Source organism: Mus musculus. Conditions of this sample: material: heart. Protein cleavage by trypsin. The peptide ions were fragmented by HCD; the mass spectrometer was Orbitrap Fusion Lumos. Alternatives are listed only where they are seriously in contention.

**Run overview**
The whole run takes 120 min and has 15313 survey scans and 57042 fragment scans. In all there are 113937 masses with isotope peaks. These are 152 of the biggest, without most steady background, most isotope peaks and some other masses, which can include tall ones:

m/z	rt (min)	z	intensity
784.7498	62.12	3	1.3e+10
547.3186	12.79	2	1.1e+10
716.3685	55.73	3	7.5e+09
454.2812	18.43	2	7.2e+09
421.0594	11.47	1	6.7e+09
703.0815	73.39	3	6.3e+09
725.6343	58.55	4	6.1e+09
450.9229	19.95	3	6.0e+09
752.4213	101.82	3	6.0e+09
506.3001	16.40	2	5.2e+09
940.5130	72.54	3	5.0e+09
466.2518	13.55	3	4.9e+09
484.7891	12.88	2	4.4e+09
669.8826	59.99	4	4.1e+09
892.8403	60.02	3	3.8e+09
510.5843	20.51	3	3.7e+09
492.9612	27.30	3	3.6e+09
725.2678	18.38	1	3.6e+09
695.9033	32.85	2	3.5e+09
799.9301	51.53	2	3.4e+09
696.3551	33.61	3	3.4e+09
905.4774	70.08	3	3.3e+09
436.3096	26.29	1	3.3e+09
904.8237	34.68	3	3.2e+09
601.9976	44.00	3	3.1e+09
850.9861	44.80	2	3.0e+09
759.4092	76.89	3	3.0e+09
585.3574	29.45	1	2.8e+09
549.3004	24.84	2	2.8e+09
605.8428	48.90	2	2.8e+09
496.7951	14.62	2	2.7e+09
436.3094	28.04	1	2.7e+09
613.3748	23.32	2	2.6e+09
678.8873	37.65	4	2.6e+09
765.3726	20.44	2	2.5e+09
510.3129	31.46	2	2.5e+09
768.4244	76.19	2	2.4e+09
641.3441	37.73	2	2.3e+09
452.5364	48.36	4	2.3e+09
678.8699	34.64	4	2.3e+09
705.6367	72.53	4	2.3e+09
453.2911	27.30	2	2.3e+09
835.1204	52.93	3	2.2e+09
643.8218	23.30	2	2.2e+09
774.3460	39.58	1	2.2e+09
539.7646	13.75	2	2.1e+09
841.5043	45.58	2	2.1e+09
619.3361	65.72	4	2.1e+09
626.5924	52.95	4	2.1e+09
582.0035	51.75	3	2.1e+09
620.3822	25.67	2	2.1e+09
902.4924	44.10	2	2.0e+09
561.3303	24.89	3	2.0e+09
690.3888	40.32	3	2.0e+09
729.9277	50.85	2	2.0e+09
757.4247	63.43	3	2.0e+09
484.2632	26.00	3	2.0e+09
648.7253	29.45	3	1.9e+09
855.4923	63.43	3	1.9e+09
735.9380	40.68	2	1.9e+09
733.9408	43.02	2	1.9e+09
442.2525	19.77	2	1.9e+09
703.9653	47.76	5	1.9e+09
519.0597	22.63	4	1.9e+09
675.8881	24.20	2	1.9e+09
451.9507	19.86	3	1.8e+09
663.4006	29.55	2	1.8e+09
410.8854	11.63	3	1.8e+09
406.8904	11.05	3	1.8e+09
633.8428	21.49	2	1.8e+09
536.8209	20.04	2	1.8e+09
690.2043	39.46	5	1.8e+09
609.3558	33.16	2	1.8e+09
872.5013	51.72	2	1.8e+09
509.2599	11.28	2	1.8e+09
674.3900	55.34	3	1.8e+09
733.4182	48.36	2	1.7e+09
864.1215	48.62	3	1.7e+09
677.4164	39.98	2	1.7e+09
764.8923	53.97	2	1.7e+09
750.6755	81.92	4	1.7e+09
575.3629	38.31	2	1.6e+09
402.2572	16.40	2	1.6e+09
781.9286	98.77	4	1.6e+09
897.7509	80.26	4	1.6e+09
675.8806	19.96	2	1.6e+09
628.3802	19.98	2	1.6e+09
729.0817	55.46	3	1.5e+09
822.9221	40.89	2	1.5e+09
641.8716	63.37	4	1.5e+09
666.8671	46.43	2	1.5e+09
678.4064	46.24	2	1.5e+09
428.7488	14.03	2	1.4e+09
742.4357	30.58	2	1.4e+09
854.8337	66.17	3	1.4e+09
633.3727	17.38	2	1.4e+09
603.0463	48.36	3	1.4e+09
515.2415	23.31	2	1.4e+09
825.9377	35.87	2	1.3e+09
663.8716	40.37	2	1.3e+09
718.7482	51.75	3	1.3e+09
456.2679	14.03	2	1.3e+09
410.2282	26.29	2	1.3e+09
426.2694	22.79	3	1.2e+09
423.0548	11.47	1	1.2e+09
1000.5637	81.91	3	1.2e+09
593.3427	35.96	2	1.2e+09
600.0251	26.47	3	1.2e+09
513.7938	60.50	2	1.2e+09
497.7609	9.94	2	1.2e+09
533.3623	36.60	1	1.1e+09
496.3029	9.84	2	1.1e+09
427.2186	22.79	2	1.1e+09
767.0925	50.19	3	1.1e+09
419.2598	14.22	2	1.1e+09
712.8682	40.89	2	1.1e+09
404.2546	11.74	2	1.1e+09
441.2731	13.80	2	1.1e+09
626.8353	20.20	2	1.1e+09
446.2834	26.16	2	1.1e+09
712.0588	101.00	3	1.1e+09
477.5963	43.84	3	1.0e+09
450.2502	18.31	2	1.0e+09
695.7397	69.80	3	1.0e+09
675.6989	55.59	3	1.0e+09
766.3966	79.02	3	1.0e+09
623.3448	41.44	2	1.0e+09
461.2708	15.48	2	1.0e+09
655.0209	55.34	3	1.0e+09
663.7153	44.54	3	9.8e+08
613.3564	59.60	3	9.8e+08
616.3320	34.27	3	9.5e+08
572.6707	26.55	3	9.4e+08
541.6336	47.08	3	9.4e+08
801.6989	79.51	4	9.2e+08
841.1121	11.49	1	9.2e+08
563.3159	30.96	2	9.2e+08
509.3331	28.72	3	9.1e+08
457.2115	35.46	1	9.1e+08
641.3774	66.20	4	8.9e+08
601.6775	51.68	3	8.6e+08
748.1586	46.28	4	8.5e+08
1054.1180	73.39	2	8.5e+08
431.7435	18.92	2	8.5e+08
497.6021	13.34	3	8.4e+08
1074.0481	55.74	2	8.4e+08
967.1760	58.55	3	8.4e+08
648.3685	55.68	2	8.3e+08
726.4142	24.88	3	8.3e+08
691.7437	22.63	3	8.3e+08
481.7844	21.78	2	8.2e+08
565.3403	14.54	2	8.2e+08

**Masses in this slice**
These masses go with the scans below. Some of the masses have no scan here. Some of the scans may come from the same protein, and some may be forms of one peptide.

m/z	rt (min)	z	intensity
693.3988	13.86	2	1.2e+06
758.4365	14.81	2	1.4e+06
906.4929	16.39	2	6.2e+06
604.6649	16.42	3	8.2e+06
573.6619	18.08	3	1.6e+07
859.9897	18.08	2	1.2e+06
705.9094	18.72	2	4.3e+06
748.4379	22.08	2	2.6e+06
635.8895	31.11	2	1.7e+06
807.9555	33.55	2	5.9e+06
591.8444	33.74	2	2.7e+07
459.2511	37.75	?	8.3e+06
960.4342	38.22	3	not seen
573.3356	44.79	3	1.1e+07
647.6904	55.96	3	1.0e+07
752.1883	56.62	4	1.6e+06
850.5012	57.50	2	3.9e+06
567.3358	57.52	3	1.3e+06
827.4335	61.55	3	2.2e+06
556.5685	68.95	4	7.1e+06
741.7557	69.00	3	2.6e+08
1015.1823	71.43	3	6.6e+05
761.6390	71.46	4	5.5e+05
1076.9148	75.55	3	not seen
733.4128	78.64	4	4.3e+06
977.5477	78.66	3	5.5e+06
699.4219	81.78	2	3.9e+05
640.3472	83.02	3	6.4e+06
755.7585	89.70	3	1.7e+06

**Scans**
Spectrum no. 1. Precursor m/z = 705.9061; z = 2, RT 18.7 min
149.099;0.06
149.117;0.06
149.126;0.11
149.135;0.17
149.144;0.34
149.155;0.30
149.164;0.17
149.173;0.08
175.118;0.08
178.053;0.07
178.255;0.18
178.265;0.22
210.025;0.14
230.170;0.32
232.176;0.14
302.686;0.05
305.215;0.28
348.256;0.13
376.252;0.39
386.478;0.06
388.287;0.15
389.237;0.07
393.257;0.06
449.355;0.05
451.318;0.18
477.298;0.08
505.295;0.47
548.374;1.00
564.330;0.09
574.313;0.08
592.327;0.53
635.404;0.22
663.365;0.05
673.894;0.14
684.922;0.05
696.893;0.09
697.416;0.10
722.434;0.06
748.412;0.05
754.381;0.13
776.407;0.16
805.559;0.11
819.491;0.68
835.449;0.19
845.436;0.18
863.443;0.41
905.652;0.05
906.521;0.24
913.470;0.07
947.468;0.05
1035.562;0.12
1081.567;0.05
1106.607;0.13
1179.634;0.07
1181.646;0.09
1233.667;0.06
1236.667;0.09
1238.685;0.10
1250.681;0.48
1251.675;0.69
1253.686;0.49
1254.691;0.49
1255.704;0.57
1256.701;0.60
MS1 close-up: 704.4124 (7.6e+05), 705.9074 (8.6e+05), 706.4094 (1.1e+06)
Peptide: (tmtpro)-AESPSSPK(tmtpro)
Probability: 0.99
Source protein: Nascent polypeptide-associated complex subunit alpha, muscle-specific form (Naca, P70670)
Peak identities:
tag ion: 305.215
a1: 348.256
b1: 376.252
y1: 451.318
a2: 477.298
b2: 505.295
y2: 548.374
a3: 564.330
b3-18: 574.313
b3: 592.327
y3: 635.404
precursor-18^2+: 696.893
y4: 722.434
a5: 748.412
b5: 776.407
y5: 819.491
a6: 835.449
b6-18: 845.436
b6: 863.443
y6: 906.521
y7: 1035.562

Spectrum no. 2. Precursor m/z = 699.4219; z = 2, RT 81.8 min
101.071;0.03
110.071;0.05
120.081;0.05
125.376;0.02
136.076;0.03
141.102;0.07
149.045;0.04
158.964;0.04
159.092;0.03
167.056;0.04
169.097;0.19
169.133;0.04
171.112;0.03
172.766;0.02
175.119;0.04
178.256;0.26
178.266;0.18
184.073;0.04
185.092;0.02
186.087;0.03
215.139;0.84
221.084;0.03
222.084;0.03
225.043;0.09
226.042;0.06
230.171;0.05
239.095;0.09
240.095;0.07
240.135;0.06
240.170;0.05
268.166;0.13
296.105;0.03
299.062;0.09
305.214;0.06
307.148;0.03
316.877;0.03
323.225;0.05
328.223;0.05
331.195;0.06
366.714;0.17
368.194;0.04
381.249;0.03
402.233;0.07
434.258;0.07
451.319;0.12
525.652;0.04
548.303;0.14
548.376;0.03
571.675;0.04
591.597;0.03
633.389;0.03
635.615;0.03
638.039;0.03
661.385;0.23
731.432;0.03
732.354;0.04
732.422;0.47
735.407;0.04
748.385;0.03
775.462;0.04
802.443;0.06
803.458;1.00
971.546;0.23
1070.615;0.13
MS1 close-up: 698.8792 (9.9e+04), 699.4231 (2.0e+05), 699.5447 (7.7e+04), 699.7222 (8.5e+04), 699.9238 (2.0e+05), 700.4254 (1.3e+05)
Peptide: (tmtpro)-ENLAAPAVLPV
Probability: 0.99
Source protein: Nascent polypeptide-associated complex subunit alpha, muscle-specific form (Naca, P70670)
Peak identities:
int(AP-28): 141.102
int(AP): 169.097
int(AV): 171.112
y2: 215.139
int(AAP): 240.135
int(PAV): 268.166
tag ion: 305.214
y3: 328.223
int(PAVL): 381.249
b1: 434.258
b2: 548.303
a3: 633.389
b3: 661.385
b4: 732.422
a5: 775.462
b5: 803.458
b7: 971.546
b8: 1070.615

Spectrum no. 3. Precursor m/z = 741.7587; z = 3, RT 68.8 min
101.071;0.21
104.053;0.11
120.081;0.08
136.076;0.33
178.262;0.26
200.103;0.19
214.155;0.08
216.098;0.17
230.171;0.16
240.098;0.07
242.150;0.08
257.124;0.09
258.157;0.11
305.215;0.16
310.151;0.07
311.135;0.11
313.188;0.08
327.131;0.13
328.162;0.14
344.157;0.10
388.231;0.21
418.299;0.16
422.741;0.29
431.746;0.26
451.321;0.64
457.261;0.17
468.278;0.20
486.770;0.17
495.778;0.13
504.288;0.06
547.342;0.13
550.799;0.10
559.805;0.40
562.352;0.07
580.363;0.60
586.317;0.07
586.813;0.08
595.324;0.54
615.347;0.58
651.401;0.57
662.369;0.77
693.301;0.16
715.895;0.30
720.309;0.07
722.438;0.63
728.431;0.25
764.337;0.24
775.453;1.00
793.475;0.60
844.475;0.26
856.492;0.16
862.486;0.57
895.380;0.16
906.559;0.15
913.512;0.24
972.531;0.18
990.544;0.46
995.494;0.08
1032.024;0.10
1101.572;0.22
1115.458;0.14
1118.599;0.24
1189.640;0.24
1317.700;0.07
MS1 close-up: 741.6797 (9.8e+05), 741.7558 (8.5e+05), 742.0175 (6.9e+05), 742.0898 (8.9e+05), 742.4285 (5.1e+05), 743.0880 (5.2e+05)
Peptide: (tmtpro)-IEDLSQQAQLAAAEK(tmtpro)
Probability: 0.99
Source protein: Nascent polypeptide-associated complex subunit alpha, muscle-specific form (Naca, P70670)
Peak identities:
Q immonium: 101.071
int(QA): 200.103
int(QL-28): 214.155
int(SQ): 216.098
int(QL): 242.150
int(QQ): 257.124
tag ion: 305.215
int(AQL): 313.188
int(QQA): 328.162
int(SQQ): 344.157
b1: 418.299
y1: 451.321
b2: 547.342
y2-18: 562.352
y2: 580.363
y3: 651.401
b3: 662.369
y11-18^2+: 715.895
y4: 722.438
b4: 775.453
y5: 793.475
b5-18: 844.475
b5: 862.486
y6: 906.559
b6-18: 972.531
b6: 990.544
b7-17: 1101.572
b7: 1118.599
b8: 1189.640
b9: 1317.700

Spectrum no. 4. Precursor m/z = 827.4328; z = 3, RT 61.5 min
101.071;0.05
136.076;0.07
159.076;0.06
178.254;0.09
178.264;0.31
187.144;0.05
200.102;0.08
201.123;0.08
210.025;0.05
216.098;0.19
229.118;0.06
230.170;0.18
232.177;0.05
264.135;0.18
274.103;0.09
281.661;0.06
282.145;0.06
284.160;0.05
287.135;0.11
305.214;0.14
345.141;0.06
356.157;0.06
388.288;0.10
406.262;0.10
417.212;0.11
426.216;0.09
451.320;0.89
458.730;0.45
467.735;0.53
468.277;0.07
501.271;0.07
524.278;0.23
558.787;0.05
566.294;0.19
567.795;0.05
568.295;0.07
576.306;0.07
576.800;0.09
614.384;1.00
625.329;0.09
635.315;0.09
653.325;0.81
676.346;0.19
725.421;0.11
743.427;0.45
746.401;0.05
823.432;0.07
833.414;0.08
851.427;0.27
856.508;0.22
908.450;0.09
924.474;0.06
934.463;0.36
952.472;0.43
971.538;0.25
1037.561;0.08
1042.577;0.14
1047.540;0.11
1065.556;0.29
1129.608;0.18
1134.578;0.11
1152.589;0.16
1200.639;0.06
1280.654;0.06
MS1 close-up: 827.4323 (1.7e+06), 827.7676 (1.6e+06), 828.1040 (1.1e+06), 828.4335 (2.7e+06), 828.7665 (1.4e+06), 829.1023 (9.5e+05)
Peptide: (tmtpro)-TC(cam)SPTTLSQASADLEYK(tmtpro)
Probability: 0.99
Source protein: E3 ubiquitin/ISG15 ligase TRIM25 (Trim25, Q61510)
Peak identities:
Q immonium: 101.071
Y immonium: 136.076
int(AS): 159.076
int(QA): 200.102
int(LS): 201.123
int(SQ): 216.098
int(DL): 229.118
int(SAD): 274.103
int(SQA): 287.135
tag ion: 305.214
int(ASAD): 345.141
b1: 406.262
y1: 451.320
b2: 566.294
y2: 614.384
a3: 625.329
b3-18: 635.315
b3: 653.325
y3-18: 725.421
y3: 743.427
a5: 823.432
b5-18: 833.414
b5: 851.427
y4: 856.508
a6: 924.474
b6-18: 934.463
b6: 952.472
y5: 971.538
a7: 1037.561
y6: 1042.577
b7-18: 1047.540
b7: 1065.556
y7: 1129.608
b8-18: 1134.578
b8: 1152.589
y8: 1200.639
b9: 1280.654

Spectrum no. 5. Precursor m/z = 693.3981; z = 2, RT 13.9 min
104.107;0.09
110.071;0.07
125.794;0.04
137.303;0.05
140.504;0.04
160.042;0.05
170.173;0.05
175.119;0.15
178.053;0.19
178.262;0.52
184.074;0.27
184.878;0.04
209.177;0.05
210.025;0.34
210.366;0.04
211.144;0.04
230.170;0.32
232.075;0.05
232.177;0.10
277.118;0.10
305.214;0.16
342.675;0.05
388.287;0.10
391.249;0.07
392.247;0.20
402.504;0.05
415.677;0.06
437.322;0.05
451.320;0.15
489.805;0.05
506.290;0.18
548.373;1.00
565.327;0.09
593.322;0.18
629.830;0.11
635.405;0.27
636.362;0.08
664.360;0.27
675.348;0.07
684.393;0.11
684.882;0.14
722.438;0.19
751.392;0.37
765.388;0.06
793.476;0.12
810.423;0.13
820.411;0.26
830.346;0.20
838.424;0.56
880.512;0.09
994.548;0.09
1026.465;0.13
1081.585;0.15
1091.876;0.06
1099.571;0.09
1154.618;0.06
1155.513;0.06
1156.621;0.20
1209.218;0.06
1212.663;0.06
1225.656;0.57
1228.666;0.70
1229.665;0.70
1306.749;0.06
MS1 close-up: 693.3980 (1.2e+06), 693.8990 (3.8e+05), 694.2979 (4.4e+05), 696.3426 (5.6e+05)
Peptide: (tmtpro)-SNSASSPK(tmtpro)
Probability: 0.99
Source protein: Nascent polypeptide-associated complex subunit alpha, muscle-specific form (Naca, P70670)
Peak identities:
tag ion: 305.214
b1: 392.247
y1: 451.320
b2: 506.290
y2: 548.373
a3: 565.327
b3: 593.322
y3: 635.405
a4: 636.362
b4: 664.360
precursor-18^2+: 684.393
precursor-17^2+: 684.882
y4: 722.438
b5: 751.392
y5: 793.476
a6: 810.423
b6-18: 820.411
b6: 838.424
y6: 880.512
y7: 994.548

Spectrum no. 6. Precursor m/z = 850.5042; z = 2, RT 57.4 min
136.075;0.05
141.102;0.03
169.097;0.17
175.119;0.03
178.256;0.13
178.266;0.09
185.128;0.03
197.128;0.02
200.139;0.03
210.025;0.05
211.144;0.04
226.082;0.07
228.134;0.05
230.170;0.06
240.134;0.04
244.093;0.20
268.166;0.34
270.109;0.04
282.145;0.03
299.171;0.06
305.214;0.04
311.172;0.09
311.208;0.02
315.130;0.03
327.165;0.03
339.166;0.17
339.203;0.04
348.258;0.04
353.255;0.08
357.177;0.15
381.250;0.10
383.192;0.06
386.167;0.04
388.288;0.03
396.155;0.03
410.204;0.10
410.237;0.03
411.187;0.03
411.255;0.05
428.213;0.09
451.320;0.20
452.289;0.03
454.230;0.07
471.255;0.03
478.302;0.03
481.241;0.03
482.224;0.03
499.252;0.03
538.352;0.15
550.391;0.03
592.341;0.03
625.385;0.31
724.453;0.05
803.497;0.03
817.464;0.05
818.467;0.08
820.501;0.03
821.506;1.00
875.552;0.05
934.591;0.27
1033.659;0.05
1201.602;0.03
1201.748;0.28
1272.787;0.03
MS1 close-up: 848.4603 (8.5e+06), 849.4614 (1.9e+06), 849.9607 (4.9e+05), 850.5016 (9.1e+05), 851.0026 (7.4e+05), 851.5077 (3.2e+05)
Peptide: ENLAAPAVLPVSSK(tmtpro)
Probability: 0.99
Source protein: Nascent polypeptide-associated complex subunit alpha, muscle-specific form (Naca, P70670)
Peak identities:
int(AP-28): 141.102
int(AP): 169.097
int(LA): 185.128
int(PV): 197.128
int(NL-28): 200.139
int(LP): 211.144
b2-18: 226.082
int(NL): 228.134
int(AAP): 240.134
b2: 244.093
int(PAV): 268.166
int(NLA): 299.171
tag ion: 305.214
int(AAPA): 311.172
b3-18: 339.166
int(APAV): 339.203
b3: 357.177
int(PAVL): 381.250
b4-18: 410.204
b4-17: 411.187
b4: 428.213
y1: 451.320
a5: 471.255
int(PAVLP): 478.302
b5-18: 481.241
b5-17: 482.224
b5: 499.252
y2: 538.352
y3: 625.385
y4: 724.453
y5-18: 803.497
y5: 821.506
y6: 934.591
y7: 1033.659
y9: 1201.748
y10: 1272.787

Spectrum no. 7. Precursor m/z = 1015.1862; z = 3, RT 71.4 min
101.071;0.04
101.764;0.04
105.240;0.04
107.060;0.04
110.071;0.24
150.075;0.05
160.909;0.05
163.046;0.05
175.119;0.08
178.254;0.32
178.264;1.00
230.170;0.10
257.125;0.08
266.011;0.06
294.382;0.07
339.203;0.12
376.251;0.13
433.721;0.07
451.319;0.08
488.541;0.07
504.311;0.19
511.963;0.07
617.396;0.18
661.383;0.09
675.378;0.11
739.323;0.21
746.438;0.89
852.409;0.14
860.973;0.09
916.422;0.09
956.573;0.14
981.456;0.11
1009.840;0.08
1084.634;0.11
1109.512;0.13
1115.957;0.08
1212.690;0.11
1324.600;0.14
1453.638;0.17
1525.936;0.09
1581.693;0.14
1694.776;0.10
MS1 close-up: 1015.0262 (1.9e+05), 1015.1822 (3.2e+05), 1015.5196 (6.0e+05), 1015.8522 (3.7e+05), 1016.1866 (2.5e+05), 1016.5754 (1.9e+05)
Peptide: (tmtpro)-AQLEPLQQHLQESQQEISSMQMR
Probability: 0.99
Source protein: Epidermal growth factor receptor substrate 15 (Eps15, P42567)
Peak identities:
Q immonium: 101.071
H immonium: 110.071
y1: 175.119
int(QQ): 257.125
int(PLQ): 339.203
b1: 376.251
b2: 504.311
b3: 617.396
b9^2+: 675.378
y6: 739.323
b4: 746.438
y7: 852.409
y15^2+: 916.422
b6: 956.573
y8: 981.456
b7: 1084.634
y9: 1109.512
b8: 1212.690
y11: 1324.600
y12: 1453.638
y13: 1581.693
y14: 1694.776

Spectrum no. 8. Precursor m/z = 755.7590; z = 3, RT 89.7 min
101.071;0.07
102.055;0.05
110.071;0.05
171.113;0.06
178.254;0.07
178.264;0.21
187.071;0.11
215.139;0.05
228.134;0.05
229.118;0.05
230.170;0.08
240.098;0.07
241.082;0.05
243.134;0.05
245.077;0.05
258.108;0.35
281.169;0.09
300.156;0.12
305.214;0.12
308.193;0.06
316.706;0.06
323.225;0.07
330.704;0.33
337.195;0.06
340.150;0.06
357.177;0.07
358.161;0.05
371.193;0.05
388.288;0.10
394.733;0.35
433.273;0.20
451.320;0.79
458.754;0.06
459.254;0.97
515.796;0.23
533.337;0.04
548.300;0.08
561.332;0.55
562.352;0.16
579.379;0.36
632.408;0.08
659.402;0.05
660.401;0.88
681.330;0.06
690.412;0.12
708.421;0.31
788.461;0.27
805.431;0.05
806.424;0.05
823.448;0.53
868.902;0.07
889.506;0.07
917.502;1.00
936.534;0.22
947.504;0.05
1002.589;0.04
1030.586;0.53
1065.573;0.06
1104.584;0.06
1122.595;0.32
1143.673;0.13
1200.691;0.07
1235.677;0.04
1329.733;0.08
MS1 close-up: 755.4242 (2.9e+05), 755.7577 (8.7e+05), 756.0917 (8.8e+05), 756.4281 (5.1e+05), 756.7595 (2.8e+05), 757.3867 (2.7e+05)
Peptide: (tmtpro)-QQVQELLGELDEQK(tmtpro)
Probability: 0.99
Source protein: Epidermal growth factor receptor substrate 15 (Eps15, P42567)
Peak identities:
Q immonium: 101.071
E immonium: 102.055
int(LG): 171.113
int(GE): 187.071
int(EL-28): 215.139
int(QV): 228.134
int(LD): 229.118
int(QE-18): 240.098
int(EL): 243.134
int(DE): 245.077
int(QE): 258.108
int(LGE): 300.156
tag ion: 305.214
int(ELD-18): 340.150
int(VQE): 357.177
int(ELD): 358.161
int(QEL): 371.193
b1: 433.273
y1: 451.320
a2: 533.337
b2: 561.332
y2-17: 562.352
y2: 579.379
a3: 632.408
b3: 660.401
y3-18: 690.412
y3: 708.421
b4: 788.461
y4-18: 805.431
y4-17: 806.424
y4: 823.448
a5: 889.506
b5: 917.502
y5: 936.534
a6: 1002.589
b6: 1030.586
y6: 1065.573
y7-18: 1104.584
y7: 1122.595
b7: 1143.673
b8: 1200.691
y8: 1235.677
b9: 1329.733

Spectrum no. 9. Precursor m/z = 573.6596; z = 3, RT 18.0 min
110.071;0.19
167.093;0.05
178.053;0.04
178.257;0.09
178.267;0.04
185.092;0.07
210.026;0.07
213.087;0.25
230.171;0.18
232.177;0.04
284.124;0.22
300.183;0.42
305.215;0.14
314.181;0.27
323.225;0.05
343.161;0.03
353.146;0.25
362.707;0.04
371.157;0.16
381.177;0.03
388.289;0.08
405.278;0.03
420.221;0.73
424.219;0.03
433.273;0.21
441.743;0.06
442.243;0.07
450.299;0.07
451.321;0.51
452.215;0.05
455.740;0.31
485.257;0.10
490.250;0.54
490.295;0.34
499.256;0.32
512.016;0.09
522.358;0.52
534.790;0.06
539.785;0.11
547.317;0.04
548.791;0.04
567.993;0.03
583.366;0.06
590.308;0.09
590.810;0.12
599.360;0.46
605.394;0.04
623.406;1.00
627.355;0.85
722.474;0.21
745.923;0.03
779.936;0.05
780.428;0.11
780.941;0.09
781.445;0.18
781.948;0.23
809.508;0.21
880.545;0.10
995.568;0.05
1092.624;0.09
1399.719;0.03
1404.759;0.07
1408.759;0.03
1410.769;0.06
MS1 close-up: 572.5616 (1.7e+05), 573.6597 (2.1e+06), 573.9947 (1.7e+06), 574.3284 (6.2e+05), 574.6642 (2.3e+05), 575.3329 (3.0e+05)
Peptide: (tmtpro)-QGHPDASVTAK(tmtpro)
Probability: 0.99
Source protein: Nascent polypeptide-associated complex subunit alpha, muscle-specific form (Naca, P70670)
Peak identities:
H immonium: 110.071
int(PD-28): 185.092
int(PD): 213.087
int(PDA): 284.124
tag ion: 305.215
b3^2+: 314.181
b4^2+: 362.707
int(PDAS): 371.157
a1: 405.278
b5^2+: 420.221
b1: 433.273
y1: 451.321
b6^2+: 455.740
b7-18^2+: 490.250
b2: 490.295
b7^2+: 499.256
y2: 522.358
b8-18^2+: 539.785
b8^2+: 548.791
b9-18^2+: 590.308
b9-18^2+ isotope: 590.810
a3: 599.360
y3-18: 605.394
y3: 623.406
b3: 627.355
y4: 722.474
y5: 809.508
y6: 880.545
y7: 995.568
y8: 1092.624

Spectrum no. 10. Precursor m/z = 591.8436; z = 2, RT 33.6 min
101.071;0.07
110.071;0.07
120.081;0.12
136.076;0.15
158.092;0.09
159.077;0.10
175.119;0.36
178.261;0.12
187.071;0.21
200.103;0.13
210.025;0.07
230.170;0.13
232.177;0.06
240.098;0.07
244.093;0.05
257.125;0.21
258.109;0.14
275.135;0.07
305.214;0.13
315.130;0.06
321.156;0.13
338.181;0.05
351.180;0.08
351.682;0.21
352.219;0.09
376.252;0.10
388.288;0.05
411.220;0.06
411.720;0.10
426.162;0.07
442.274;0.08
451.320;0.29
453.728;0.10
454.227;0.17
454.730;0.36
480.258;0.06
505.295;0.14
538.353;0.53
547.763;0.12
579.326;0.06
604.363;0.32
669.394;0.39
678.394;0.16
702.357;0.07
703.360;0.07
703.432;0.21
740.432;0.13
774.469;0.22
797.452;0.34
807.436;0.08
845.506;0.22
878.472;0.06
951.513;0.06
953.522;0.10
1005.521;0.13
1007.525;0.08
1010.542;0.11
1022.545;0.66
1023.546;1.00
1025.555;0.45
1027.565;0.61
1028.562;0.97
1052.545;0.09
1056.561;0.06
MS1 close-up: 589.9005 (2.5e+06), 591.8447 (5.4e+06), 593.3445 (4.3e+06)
Peptide: (tmtpro)-AEVVASRF
Probability: 0.90
Source protein: Exonuclease 1 (Exo1, A0A0A6YVY2)
Peak identities:
F immonium: 120.081
tag ion: 305.214
b1: 376.252
y4: 480.258
b2: 505.295
y5: 579.326
b3: 604.363
y6: 678.394
b4: 703.432
b5: 774.469
y7: 807.436

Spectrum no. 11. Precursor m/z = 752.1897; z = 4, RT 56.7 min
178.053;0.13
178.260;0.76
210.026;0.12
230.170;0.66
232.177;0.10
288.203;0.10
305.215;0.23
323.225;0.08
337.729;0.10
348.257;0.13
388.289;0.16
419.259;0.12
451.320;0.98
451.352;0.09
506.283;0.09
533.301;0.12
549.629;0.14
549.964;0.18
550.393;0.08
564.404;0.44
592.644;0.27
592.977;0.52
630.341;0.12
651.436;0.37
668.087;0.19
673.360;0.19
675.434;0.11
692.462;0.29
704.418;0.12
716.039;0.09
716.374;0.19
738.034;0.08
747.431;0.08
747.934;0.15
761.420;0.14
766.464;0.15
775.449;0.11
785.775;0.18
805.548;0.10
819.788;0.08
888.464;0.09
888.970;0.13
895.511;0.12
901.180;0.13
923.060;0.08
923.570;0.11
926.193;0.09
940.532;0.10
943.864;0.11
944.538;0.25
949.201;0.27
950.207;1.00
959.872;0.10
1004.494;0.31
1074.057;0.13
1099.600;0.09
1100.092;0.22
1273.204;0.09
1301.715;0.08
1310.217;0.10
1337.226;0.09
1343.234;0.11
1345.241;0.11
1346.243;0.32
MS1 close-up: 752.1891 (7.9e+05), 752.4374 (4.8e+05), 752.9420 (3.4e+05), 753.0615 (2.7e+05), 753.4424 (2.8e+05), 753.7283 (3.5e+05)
Peptide: (tmtpro)-NNVEQDLK(tmtpro)EK(tmtpro)EDTVK(tmtpro)
Probability: 0.99
Source protein: Epidermal growth factor receptor substrate 15 (Eps15, P42567)
Peak identities:
tag ion: 305.215
b1: 419.259
y1: 451.320
b2: 533.301
y2: 550.393
y3: 651.436
y9^3+: 668.087
int(LK(tmtpro)E): 675.434
b10^3+: 704.418
b11^3+: 747.431
precursor-17^4+: 747.934
b4: 761.420
y4: 766.464
b8^2+: 775.449
b12^3+: 785.775
y5: 895.511
b6: 1004.494

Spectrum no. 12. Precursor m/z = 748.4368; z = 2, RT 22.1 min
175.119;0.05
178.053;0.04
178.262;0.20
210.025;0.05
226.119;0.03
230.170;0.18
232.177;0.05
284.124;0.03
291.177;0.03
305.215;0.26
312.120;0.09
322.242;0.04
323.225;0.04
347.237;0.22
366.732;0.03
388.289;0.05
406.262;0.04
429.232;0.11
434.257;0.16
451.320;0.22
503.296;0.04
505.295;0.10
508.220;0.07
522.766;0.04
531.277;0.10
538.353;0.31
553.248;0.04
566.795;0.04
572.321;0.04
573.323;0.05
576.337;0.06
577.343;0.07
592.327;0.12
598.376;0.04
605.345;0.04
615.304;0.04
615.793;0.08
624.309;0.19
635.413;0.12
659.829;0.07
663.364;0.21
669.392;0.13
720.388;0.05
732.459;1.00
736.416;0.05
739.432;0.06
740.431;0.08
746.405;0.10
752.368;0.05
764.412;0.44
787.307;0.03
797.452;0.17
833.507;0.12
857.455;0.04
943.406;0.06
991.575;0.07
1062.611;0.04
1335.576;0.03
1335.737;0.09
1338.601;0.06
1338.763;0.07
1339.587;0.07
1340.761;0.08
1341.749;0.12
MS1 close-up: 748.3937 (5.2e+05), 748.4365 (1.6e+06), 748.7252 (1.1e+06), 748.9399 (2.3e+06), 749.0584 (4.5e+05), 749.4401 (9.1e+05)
Peptide: (tmtpro)-EASATPPSK(tmtpro)
Probability: 0.99
Source protein: Nascent polypeptide-associated complex subunit alpha, muscle-specific form (Naca, P70670)
Peak identities:
tag ion: 305.215
y4^2+: 366.732
a1: 406.262
b1: 434.257
y1: 451.320
b2: 505.295
y2: 538.353
b3: 592.327
b4: 663.364
y4: 732.459
a5: 736.416
precursor-18^2+: 739.432
b5-18: 746.405
b5: 764.412
y5: 833.507
y7: 991.575
y8: 1062.611
Apparently also in the isolation window: (tmtpro)-RHSGDFGADAQGAMSK(tmtpro)/3 at m/z 748.39, with b2 598.376, y3 669.392, y4 740.431, y5 797.452, b5 857.455

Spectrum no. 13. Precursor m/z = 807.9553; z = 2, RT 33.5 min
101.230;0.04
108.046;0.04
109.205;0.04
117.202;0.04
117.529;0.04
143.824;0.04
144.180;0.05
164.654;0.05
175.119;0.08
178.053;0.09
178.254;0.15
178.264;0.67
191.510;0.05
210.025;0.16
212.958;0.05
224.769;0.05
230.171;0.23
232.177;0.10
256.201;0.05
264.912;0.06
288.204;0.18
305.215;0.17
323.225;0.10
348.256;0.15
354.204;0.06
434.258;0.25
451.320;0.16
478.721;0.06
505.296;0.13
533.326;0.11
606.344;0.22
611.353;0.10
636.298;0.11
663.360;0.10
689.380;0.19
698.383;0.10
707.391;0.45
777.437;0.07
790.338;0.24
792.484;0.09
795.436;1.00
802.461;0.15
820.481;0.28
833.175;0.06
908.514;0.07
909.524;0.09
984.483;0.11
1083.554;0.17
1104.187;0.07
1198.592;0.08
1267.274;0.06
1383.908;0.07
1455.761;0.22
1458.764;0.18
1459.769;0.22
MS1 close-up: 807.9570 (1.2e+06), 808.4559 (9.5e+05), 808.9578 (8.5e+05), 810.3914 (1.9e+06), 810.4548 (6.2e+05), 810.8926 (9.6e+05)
Peptide: (tmtpro)-EATTIPSC(cam)K(tmtpro)
Probability: 0.99
Source protein: Nascent polypeptide-associated complex subunit alpha, muscle-specific form (Naca, P70670)
Peak identities:
tag ion: 305.215
b1: 434.258
y1: 451.320
b2: 505.296
b3: 606.344
y2: 611.353
b4-18: 689.380
y3: 698.383
b4: 707.391
a5: 792.484
y4: 795.436
b5-18: 802.461
b5: 820.481
y5: 908.514

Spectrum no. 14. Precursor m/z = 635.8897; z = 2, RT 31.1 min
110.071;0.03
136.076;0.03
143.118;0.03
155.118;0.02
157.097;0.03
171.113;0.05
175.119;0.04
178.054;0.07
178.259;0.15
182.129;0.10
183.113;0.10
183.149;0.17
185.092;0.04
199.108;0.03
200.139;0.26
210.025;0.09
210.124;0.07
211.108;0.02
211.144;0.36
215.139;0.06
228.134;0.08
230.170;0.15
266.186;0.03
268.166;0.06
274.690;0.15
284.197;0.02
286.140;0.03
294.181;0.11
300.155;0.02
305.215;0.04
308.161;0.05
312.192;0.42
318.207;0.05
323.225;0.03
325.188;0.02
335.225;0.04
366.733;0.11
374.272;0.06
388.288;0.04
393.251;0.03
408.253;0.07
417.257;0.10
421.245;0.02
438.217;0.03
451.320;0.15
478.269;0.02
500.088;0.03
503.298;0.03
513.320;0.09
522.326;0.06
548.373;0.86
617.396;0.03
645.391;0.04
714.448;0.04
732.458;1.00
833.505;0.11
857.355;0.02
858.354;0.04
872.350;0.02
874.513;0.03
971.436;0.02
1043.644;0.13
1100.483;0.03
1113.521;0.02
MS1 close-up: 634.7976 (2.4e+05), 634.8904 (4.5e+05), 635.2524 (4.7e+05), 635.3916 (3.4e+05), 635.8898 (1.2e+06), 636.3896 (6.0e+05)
Peptide: QVPLTPSPK(tmtpro)
Probability: 0.99
Source protein: Nascent polypeptide-associated complex subunit alpha, muscle-specific form (Naca, P70670)
Peak identities:
int(PS-28): 157.097
int(TP-28): 171.113
int(PL-28): 183.149
int(PS): 185.092
int(TP): 199.108
a2: 200.139
b2-18: 210.124
b2-17: 211.108
int(PL): 211.144
int(LT): 215.139
b2: 228.134
int(TPS): 286.140
int(PLT-18): 294.181
tag ion: 305.215
b3-17: 308.161
int(PLT): 312.192
b3: 325.188
y4^2+: 366.733
y5-18^2+: 408.253
y5^2+: 417.257
b4-17: 421.245
y1: 451.320
y7-18^2+: 513.320
y7^2+: 522.326
y2: 548.373
y3-18: 617.396
y4-18: 714.448
y4: 732.458
y5: 833.505
y7: 1043.644

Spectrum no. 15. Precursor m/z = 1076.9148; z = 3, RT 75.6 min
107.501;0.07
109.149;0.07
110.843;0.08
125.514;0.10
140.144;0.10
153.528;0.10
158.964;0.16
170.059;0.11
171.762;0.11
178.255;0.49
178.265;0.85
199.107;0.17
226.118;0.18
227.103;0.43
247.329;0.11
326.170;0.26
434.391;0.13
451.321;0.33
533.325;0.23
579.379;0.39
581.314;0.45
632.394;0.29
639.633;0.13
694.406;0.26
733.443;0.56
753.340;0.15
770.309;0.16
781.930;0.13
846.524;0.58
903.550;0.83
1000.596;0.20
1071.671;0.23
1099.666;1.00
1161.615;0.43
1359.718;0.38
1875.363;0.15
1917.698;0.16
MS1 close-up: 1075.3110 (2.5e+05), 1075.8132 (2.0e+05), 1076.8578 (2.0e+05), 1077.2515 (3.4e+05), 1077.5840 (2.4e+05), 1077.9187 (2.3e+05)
Peptide: (tmtpro)-LDVTLGPVPEVSETQPTPQNQDQK(tmtpro)
Probability: 0.99
Source protein: Probable rRNA-processing protein EBP2 (Ebna1bp2, Q9D903)
Peak identities:
int(PT): 199.107
int(QP): 226.118
int(PE): 227.103
int(VPE): 326.170
y1: 451.321
b2: 533.325
y2: 579.379
y7^2+: 581.314
b3: 632.394
y3: 694.406
b4: 733.443
b5: 846.524
b6: 903.550
b7: 1000.596
a8: 1071.671
b8: 1099.666
y7: 1161.615
y9: 1359.718

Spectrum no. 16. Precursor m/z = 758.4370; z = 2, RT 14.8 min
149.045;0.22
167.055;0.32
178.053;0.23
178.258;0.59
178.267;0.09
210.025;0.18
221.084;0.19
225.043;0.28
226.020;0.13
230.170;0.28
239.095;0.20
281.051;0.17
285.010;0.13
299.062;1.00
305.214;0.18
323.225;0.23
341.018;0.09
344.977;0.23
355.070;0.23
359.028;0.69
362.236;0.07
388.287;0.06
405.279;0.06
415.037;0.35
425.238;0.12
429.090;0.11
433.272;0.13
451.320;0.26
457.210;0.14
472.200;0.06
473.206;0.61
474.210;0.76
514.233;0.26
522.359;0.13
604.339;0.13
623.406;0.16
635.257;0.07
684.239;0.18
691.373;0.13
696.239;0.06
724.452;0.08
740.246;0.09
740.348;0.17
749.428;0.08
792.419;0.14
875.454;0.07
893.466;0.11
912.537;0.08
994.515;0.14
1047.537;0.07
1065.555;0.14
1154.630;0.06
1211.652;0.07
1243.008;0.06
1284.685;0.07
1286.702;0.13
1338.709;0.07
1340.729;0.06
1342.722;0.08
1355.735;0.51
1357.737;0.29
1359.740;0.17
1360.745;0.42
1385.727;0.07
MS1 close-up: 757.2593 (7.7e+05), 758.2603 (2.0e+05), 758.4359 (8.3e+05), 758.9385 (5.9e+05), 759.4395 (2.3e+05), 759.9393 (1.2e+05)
Peptide: (tmtpro)-GAGNSTTTAK(tmtpro)
Probability: 0.99
Source protein: Glycerophosphocholine phosphodiesterase GPCPD1 (Gpcpd1, Q8C0L9)
Peak identities:
tag ion: 305.214
b1: 362.236
a2: 405.279
b2: 433.272
y1: 451.320
y2: 522.359
b4: 604.339
y3: 623.406
b5: 691.373
y4: 724.452
precursor-18^2+: 749.428
b6: 792.419
b7-18: 875.454
b7: 893.466
y6: 912.537
b8: 994.515
b9-18: 1047.537
b9: 1065.555
y9: 1154.630

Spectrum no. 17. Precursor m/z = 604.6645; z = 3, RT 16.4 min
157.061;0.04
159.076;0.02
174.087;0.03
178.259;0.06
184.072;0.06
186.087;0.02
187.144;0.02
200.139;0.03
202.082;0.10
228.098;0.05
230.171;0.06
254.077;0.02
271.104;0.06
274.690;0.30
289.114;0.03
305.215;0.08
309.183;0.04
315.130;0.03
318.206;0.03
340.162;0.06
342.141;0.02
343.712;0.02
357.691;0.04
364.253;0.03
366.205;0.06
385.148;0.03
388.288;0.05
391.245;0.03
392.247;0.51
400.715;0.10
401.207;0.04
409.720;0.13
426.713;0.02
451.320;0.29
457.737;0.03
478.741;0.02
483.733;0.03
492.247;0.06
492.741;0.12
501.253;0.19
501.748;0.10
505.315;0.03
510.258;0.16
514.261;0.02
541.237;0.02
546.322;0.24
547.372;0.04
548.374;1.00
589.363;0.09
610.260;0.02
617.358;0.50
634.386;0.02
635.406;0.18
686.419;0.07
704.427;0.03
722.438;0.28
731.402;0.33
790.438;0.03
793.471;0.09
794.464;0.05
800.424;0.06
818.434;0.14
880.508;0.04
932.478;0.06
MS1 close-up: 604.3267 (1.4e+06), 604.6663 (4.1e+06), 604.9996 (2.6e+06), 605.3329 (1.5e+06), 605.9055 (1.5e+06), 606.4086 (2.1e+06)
Compared with scan 5, the neutral mass is about 426.19 Da heavier. The peaks in common include scan 5's b1, y1, y2, y3, y4, y5 and y6. Shifted by that mass: that scan's b2 to 932.478 (b7 here).
Peptide: (tmtpro)-SPGANSNSASSPK(tmtpro)
Probability: 0.99
Source protein: Nascent polypeptide-associated complex subunit alpha, muscle-specific form (Naca, P70670)
Peak identities:
int(SA): 159.076
int(NS-28): 174.087
int(NS-18): 184.072
int(AN): 186.087
int(NS): 202.082
int(SNS-18): 271.104
y2^2+: 274.690
int(SNS): 289.114
tag ion: 305.215
y3^2+: 318.206
int(PGAN): 340.162
a1: 364.253
b1: 392.247
y1: 451.320
int(PGANSN): 541.237
b3: 546.322
y2: 548.374
a4: 589.363
b4: 617.358
y3: 635.406
y4-18: 704.427
y4: 722.438
b5: 731.402
a6: 790.438
y5: 793.471
b6-18: 800.424
b6: 818.434
y6: 880.508
b7: 932.478

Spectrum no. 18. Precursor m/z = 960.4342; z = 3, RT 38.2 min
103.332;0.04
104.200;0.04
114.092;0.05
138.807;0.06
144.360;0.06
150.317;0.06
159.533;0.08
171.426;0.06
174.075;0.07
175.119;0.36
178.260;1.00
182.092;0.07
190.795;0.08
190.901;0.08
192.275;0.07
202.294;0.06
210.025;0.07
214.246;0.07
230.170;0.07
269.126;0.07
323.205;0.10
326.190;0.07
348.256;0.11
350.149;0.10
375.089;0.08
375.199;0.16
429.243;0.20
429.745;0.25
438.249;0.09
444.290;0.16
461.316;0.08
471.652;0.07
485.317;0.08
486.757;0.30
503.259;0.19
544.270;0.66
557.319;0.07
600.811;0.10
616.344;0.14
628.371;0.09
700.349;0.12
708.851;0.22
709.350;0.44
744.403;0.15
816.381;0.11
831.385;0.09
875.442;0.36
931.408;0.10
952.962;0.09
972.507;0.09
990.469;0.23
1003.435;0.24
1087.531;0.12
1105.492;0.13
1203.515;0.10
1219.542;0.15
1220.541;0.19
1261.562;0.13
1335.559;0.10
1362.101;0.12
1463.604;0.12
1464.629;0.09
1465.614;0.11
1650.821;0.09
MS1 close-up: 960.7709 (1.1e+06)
Peptide: (tmtpro)-RPSPDDDLTDEDNDDMQLQAQ(deam)R
Probability: 0.95
Source protein: E3 ubiquitin-protein ligase NEDD4 (Nedd4, P46935)
Peak identities:
y1: 175.119
b3^2+: 323.205
y3: 375.199
b5^2+: 429.243
b1: 461.316
b6^2+: 486.757
y4: 503.259
b7^2+: 544.270
b8^2+: 600.811
y5: 616.344
b3-17: 628.371
b10^2+: 708.851
y6: 744.403
y7: 875.442
b6: 972.507
y8: 990.469
b7: 1087.531
y9: 1105.492
y10: 1219.542
y10 isotope: 1220.541
y12: 1463.604

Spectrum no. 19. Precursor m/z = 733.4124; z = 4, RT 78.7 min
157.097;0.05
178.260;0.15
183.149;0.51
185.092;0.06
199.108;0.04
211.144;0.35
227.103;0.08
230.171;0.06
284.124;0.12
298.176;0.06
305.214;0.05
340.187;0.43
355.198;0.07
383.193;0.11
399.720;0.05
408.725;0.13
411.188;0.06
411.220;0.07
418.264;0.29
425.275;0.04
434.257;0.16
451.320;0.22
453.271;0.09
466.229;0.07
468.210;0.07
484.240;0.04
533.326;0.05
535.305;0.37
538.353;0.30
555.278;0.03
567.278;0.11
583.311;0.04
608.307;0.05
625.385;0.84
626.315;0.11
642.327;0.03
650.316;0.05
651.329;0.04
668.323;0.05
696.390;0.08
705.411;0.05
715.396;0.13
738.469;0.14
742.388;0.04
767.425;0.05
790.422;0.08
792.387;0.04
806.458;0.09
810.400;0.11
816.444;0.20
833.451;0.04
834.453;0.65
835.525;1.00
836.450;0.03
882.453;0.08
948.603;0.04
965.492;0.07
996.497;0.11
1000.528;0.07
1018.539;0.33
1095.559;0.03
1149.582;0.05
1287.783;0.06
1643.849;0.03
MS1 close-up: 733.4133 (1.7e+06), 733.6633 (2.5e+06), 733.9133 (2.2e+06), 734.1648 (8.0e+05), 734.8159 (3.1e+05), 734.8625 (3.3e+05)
Peptide: (tmtpro)-ETPTTPSPEGVTAAPLEIPISSK(tmtpro)
Probability: 0.99
Source protein: Nascent polypeptide-associated complex subunit alpha, muscle-specific form (Naca, P70670)
Peak identities:
int(GV): 157.097
int(PL-28): 183.149
int(PS): 185.092
int(TP): 199.108
int(PL): 211.144
int(PE): 227.103
int(PEG): 284.124
int(PIS): 298.176
tag ion: 305.214
int(PLE): 340.187
int(TPSP): 383.193
int(PSPE): 411.188
y5^2+: 418.264
b1: 434.257
y1: 451.320
int(PLEI): 453.271
int(PSPEG): 468.210
int(PTTPS): 484.240
b2: 535.305
y2: 538.353
int(PEGVTA): 555.278
int(PSPEGV): 567.278
y3: 625.385
b4-18: 715.396
y4: 738.469
a5: 806.458
b5-18: 816.444
b5: 834.453
y5: 835.525
y6: 948.603
b7-18: 1000.528
b7: 1018.539
y9: 1287.783
b14: 1643.849

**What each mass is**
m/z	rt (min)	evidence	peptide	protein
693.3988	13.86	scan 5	(tmtpro)-SNSASSPK(tmtpro)	Naca
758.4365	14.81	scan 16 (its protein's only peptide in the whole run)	(tmtpro)-GAGNSTTTAK(tmtpro)	Gpcpd1 (rests on one peptide)
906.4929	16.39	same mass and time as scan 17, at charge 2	(tmtpro)-SPGANSNSASSPK(tmtpro)	Naca
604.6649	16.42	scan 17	(tmtpro)-SPGANSNSASSPK(tmtpro)	Naca
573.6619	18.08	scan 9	(tmtpro)-QGHPDASVTAK(tmtpro)	Naca
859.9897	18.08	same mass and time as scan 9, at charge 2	(tmtpro)-QGHPDASVTAK(tmtpro)	Naca
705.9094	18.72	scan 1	(tmtpro)-AESPSSPK(tmtpro)	Naca
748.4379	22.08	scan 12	(tmtpro)-EASATPPSK(tmtpro)	Naca
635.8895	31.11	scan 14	QVPLTPSPK(tmtpro)	Naca
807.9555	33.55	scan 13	(tmtpro)-EATTIPSC(cam)K(tmtpro)	Naca
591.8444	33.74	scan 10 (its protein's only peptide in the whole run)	(tmtpro)-AEVVASRF	Exo1 (rests on one peptide)
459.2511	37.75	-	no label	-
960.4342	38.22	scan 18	(tmtpro)-RPSPDDDLTDEDNDDMQLQAQ(deam)R	Nedd4
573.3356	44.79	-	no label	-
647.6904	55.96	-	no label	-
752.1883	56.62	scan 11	(tmtpro)-NNVEQDLK(tmtpro)EK(tmtpro)EDTVK(tmtpro)	Eps15
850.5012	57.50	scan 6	ENLAAPAVLPVSSK(tmtpro)	Naca
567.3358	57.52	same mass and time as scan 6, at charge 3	ENLAAPAVLPVSSK(tmtpro)	Naca
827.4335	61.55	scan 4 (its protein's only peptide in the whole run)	(tmtpro)-TC(cam)SPTTLSQASADLEYK(tmtpro)	Trim25 (rests on one peptide)
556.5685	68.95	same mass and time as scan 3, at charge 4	(tmtpro)-IEDLSQQAQLAAAEK(tmtpro)	Naca
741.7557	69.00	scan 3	(tmtpro)-IEDLSQQAQLAAAEK(tmtpro)	Naca
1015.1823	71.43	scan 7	(tmtpro)-AQLEPLQQHLQESQQEISSMQMR	Eps15
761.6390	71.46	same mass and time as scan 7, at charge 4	(tmtpro)-AQLEPLQQHLQESQQEISSMQMR	Eps15
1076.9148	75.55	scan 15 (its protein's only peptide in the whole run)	(tmtpro)-LDVTLGPVPEVSETQPTPQNQDQK(tmtpro)	Ebna1bp2 (rests on one peptide)
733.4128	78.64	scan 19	(tmtpro)-ETPTTPSPEGVTAAPLEIPISSK(tmtpro)	Naca
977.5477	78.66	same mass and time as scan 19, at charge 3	(tmtpro)-ETPTTPSPEGVTAAPLEIPISSK(tmtpro)	Naca
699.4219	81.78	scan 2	(tmtpro)-ENLAAPAVLPV	Naca
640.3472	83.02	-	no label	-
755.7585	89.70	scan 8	(tmtpro)-QQVQELLGELDEQK(tmtpro)	Eps15

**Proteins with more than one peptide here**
- Scans 1, 2, 3, 5, 6, 9, 12, 13, 14, 17 and 19: 11 peptides of Nascent polypeptide-associated complex subunit alpha, muscle-specific form (Naca, P70670). These scans cover residues 680-690, 1315-1323, 1394-1416, 1472-1480, 1487-1494, 1633-1646, 1671-1679, 1807-1819 and 2100-2114 of its 2187 residues.
- Scans 7, 8 and 11: 3 peptides of Epidermal growth factor receptor substrate 15 (Eps15, P42567). These scans cover residues 350-364, 392-405 and 473-495 of its 897 residues.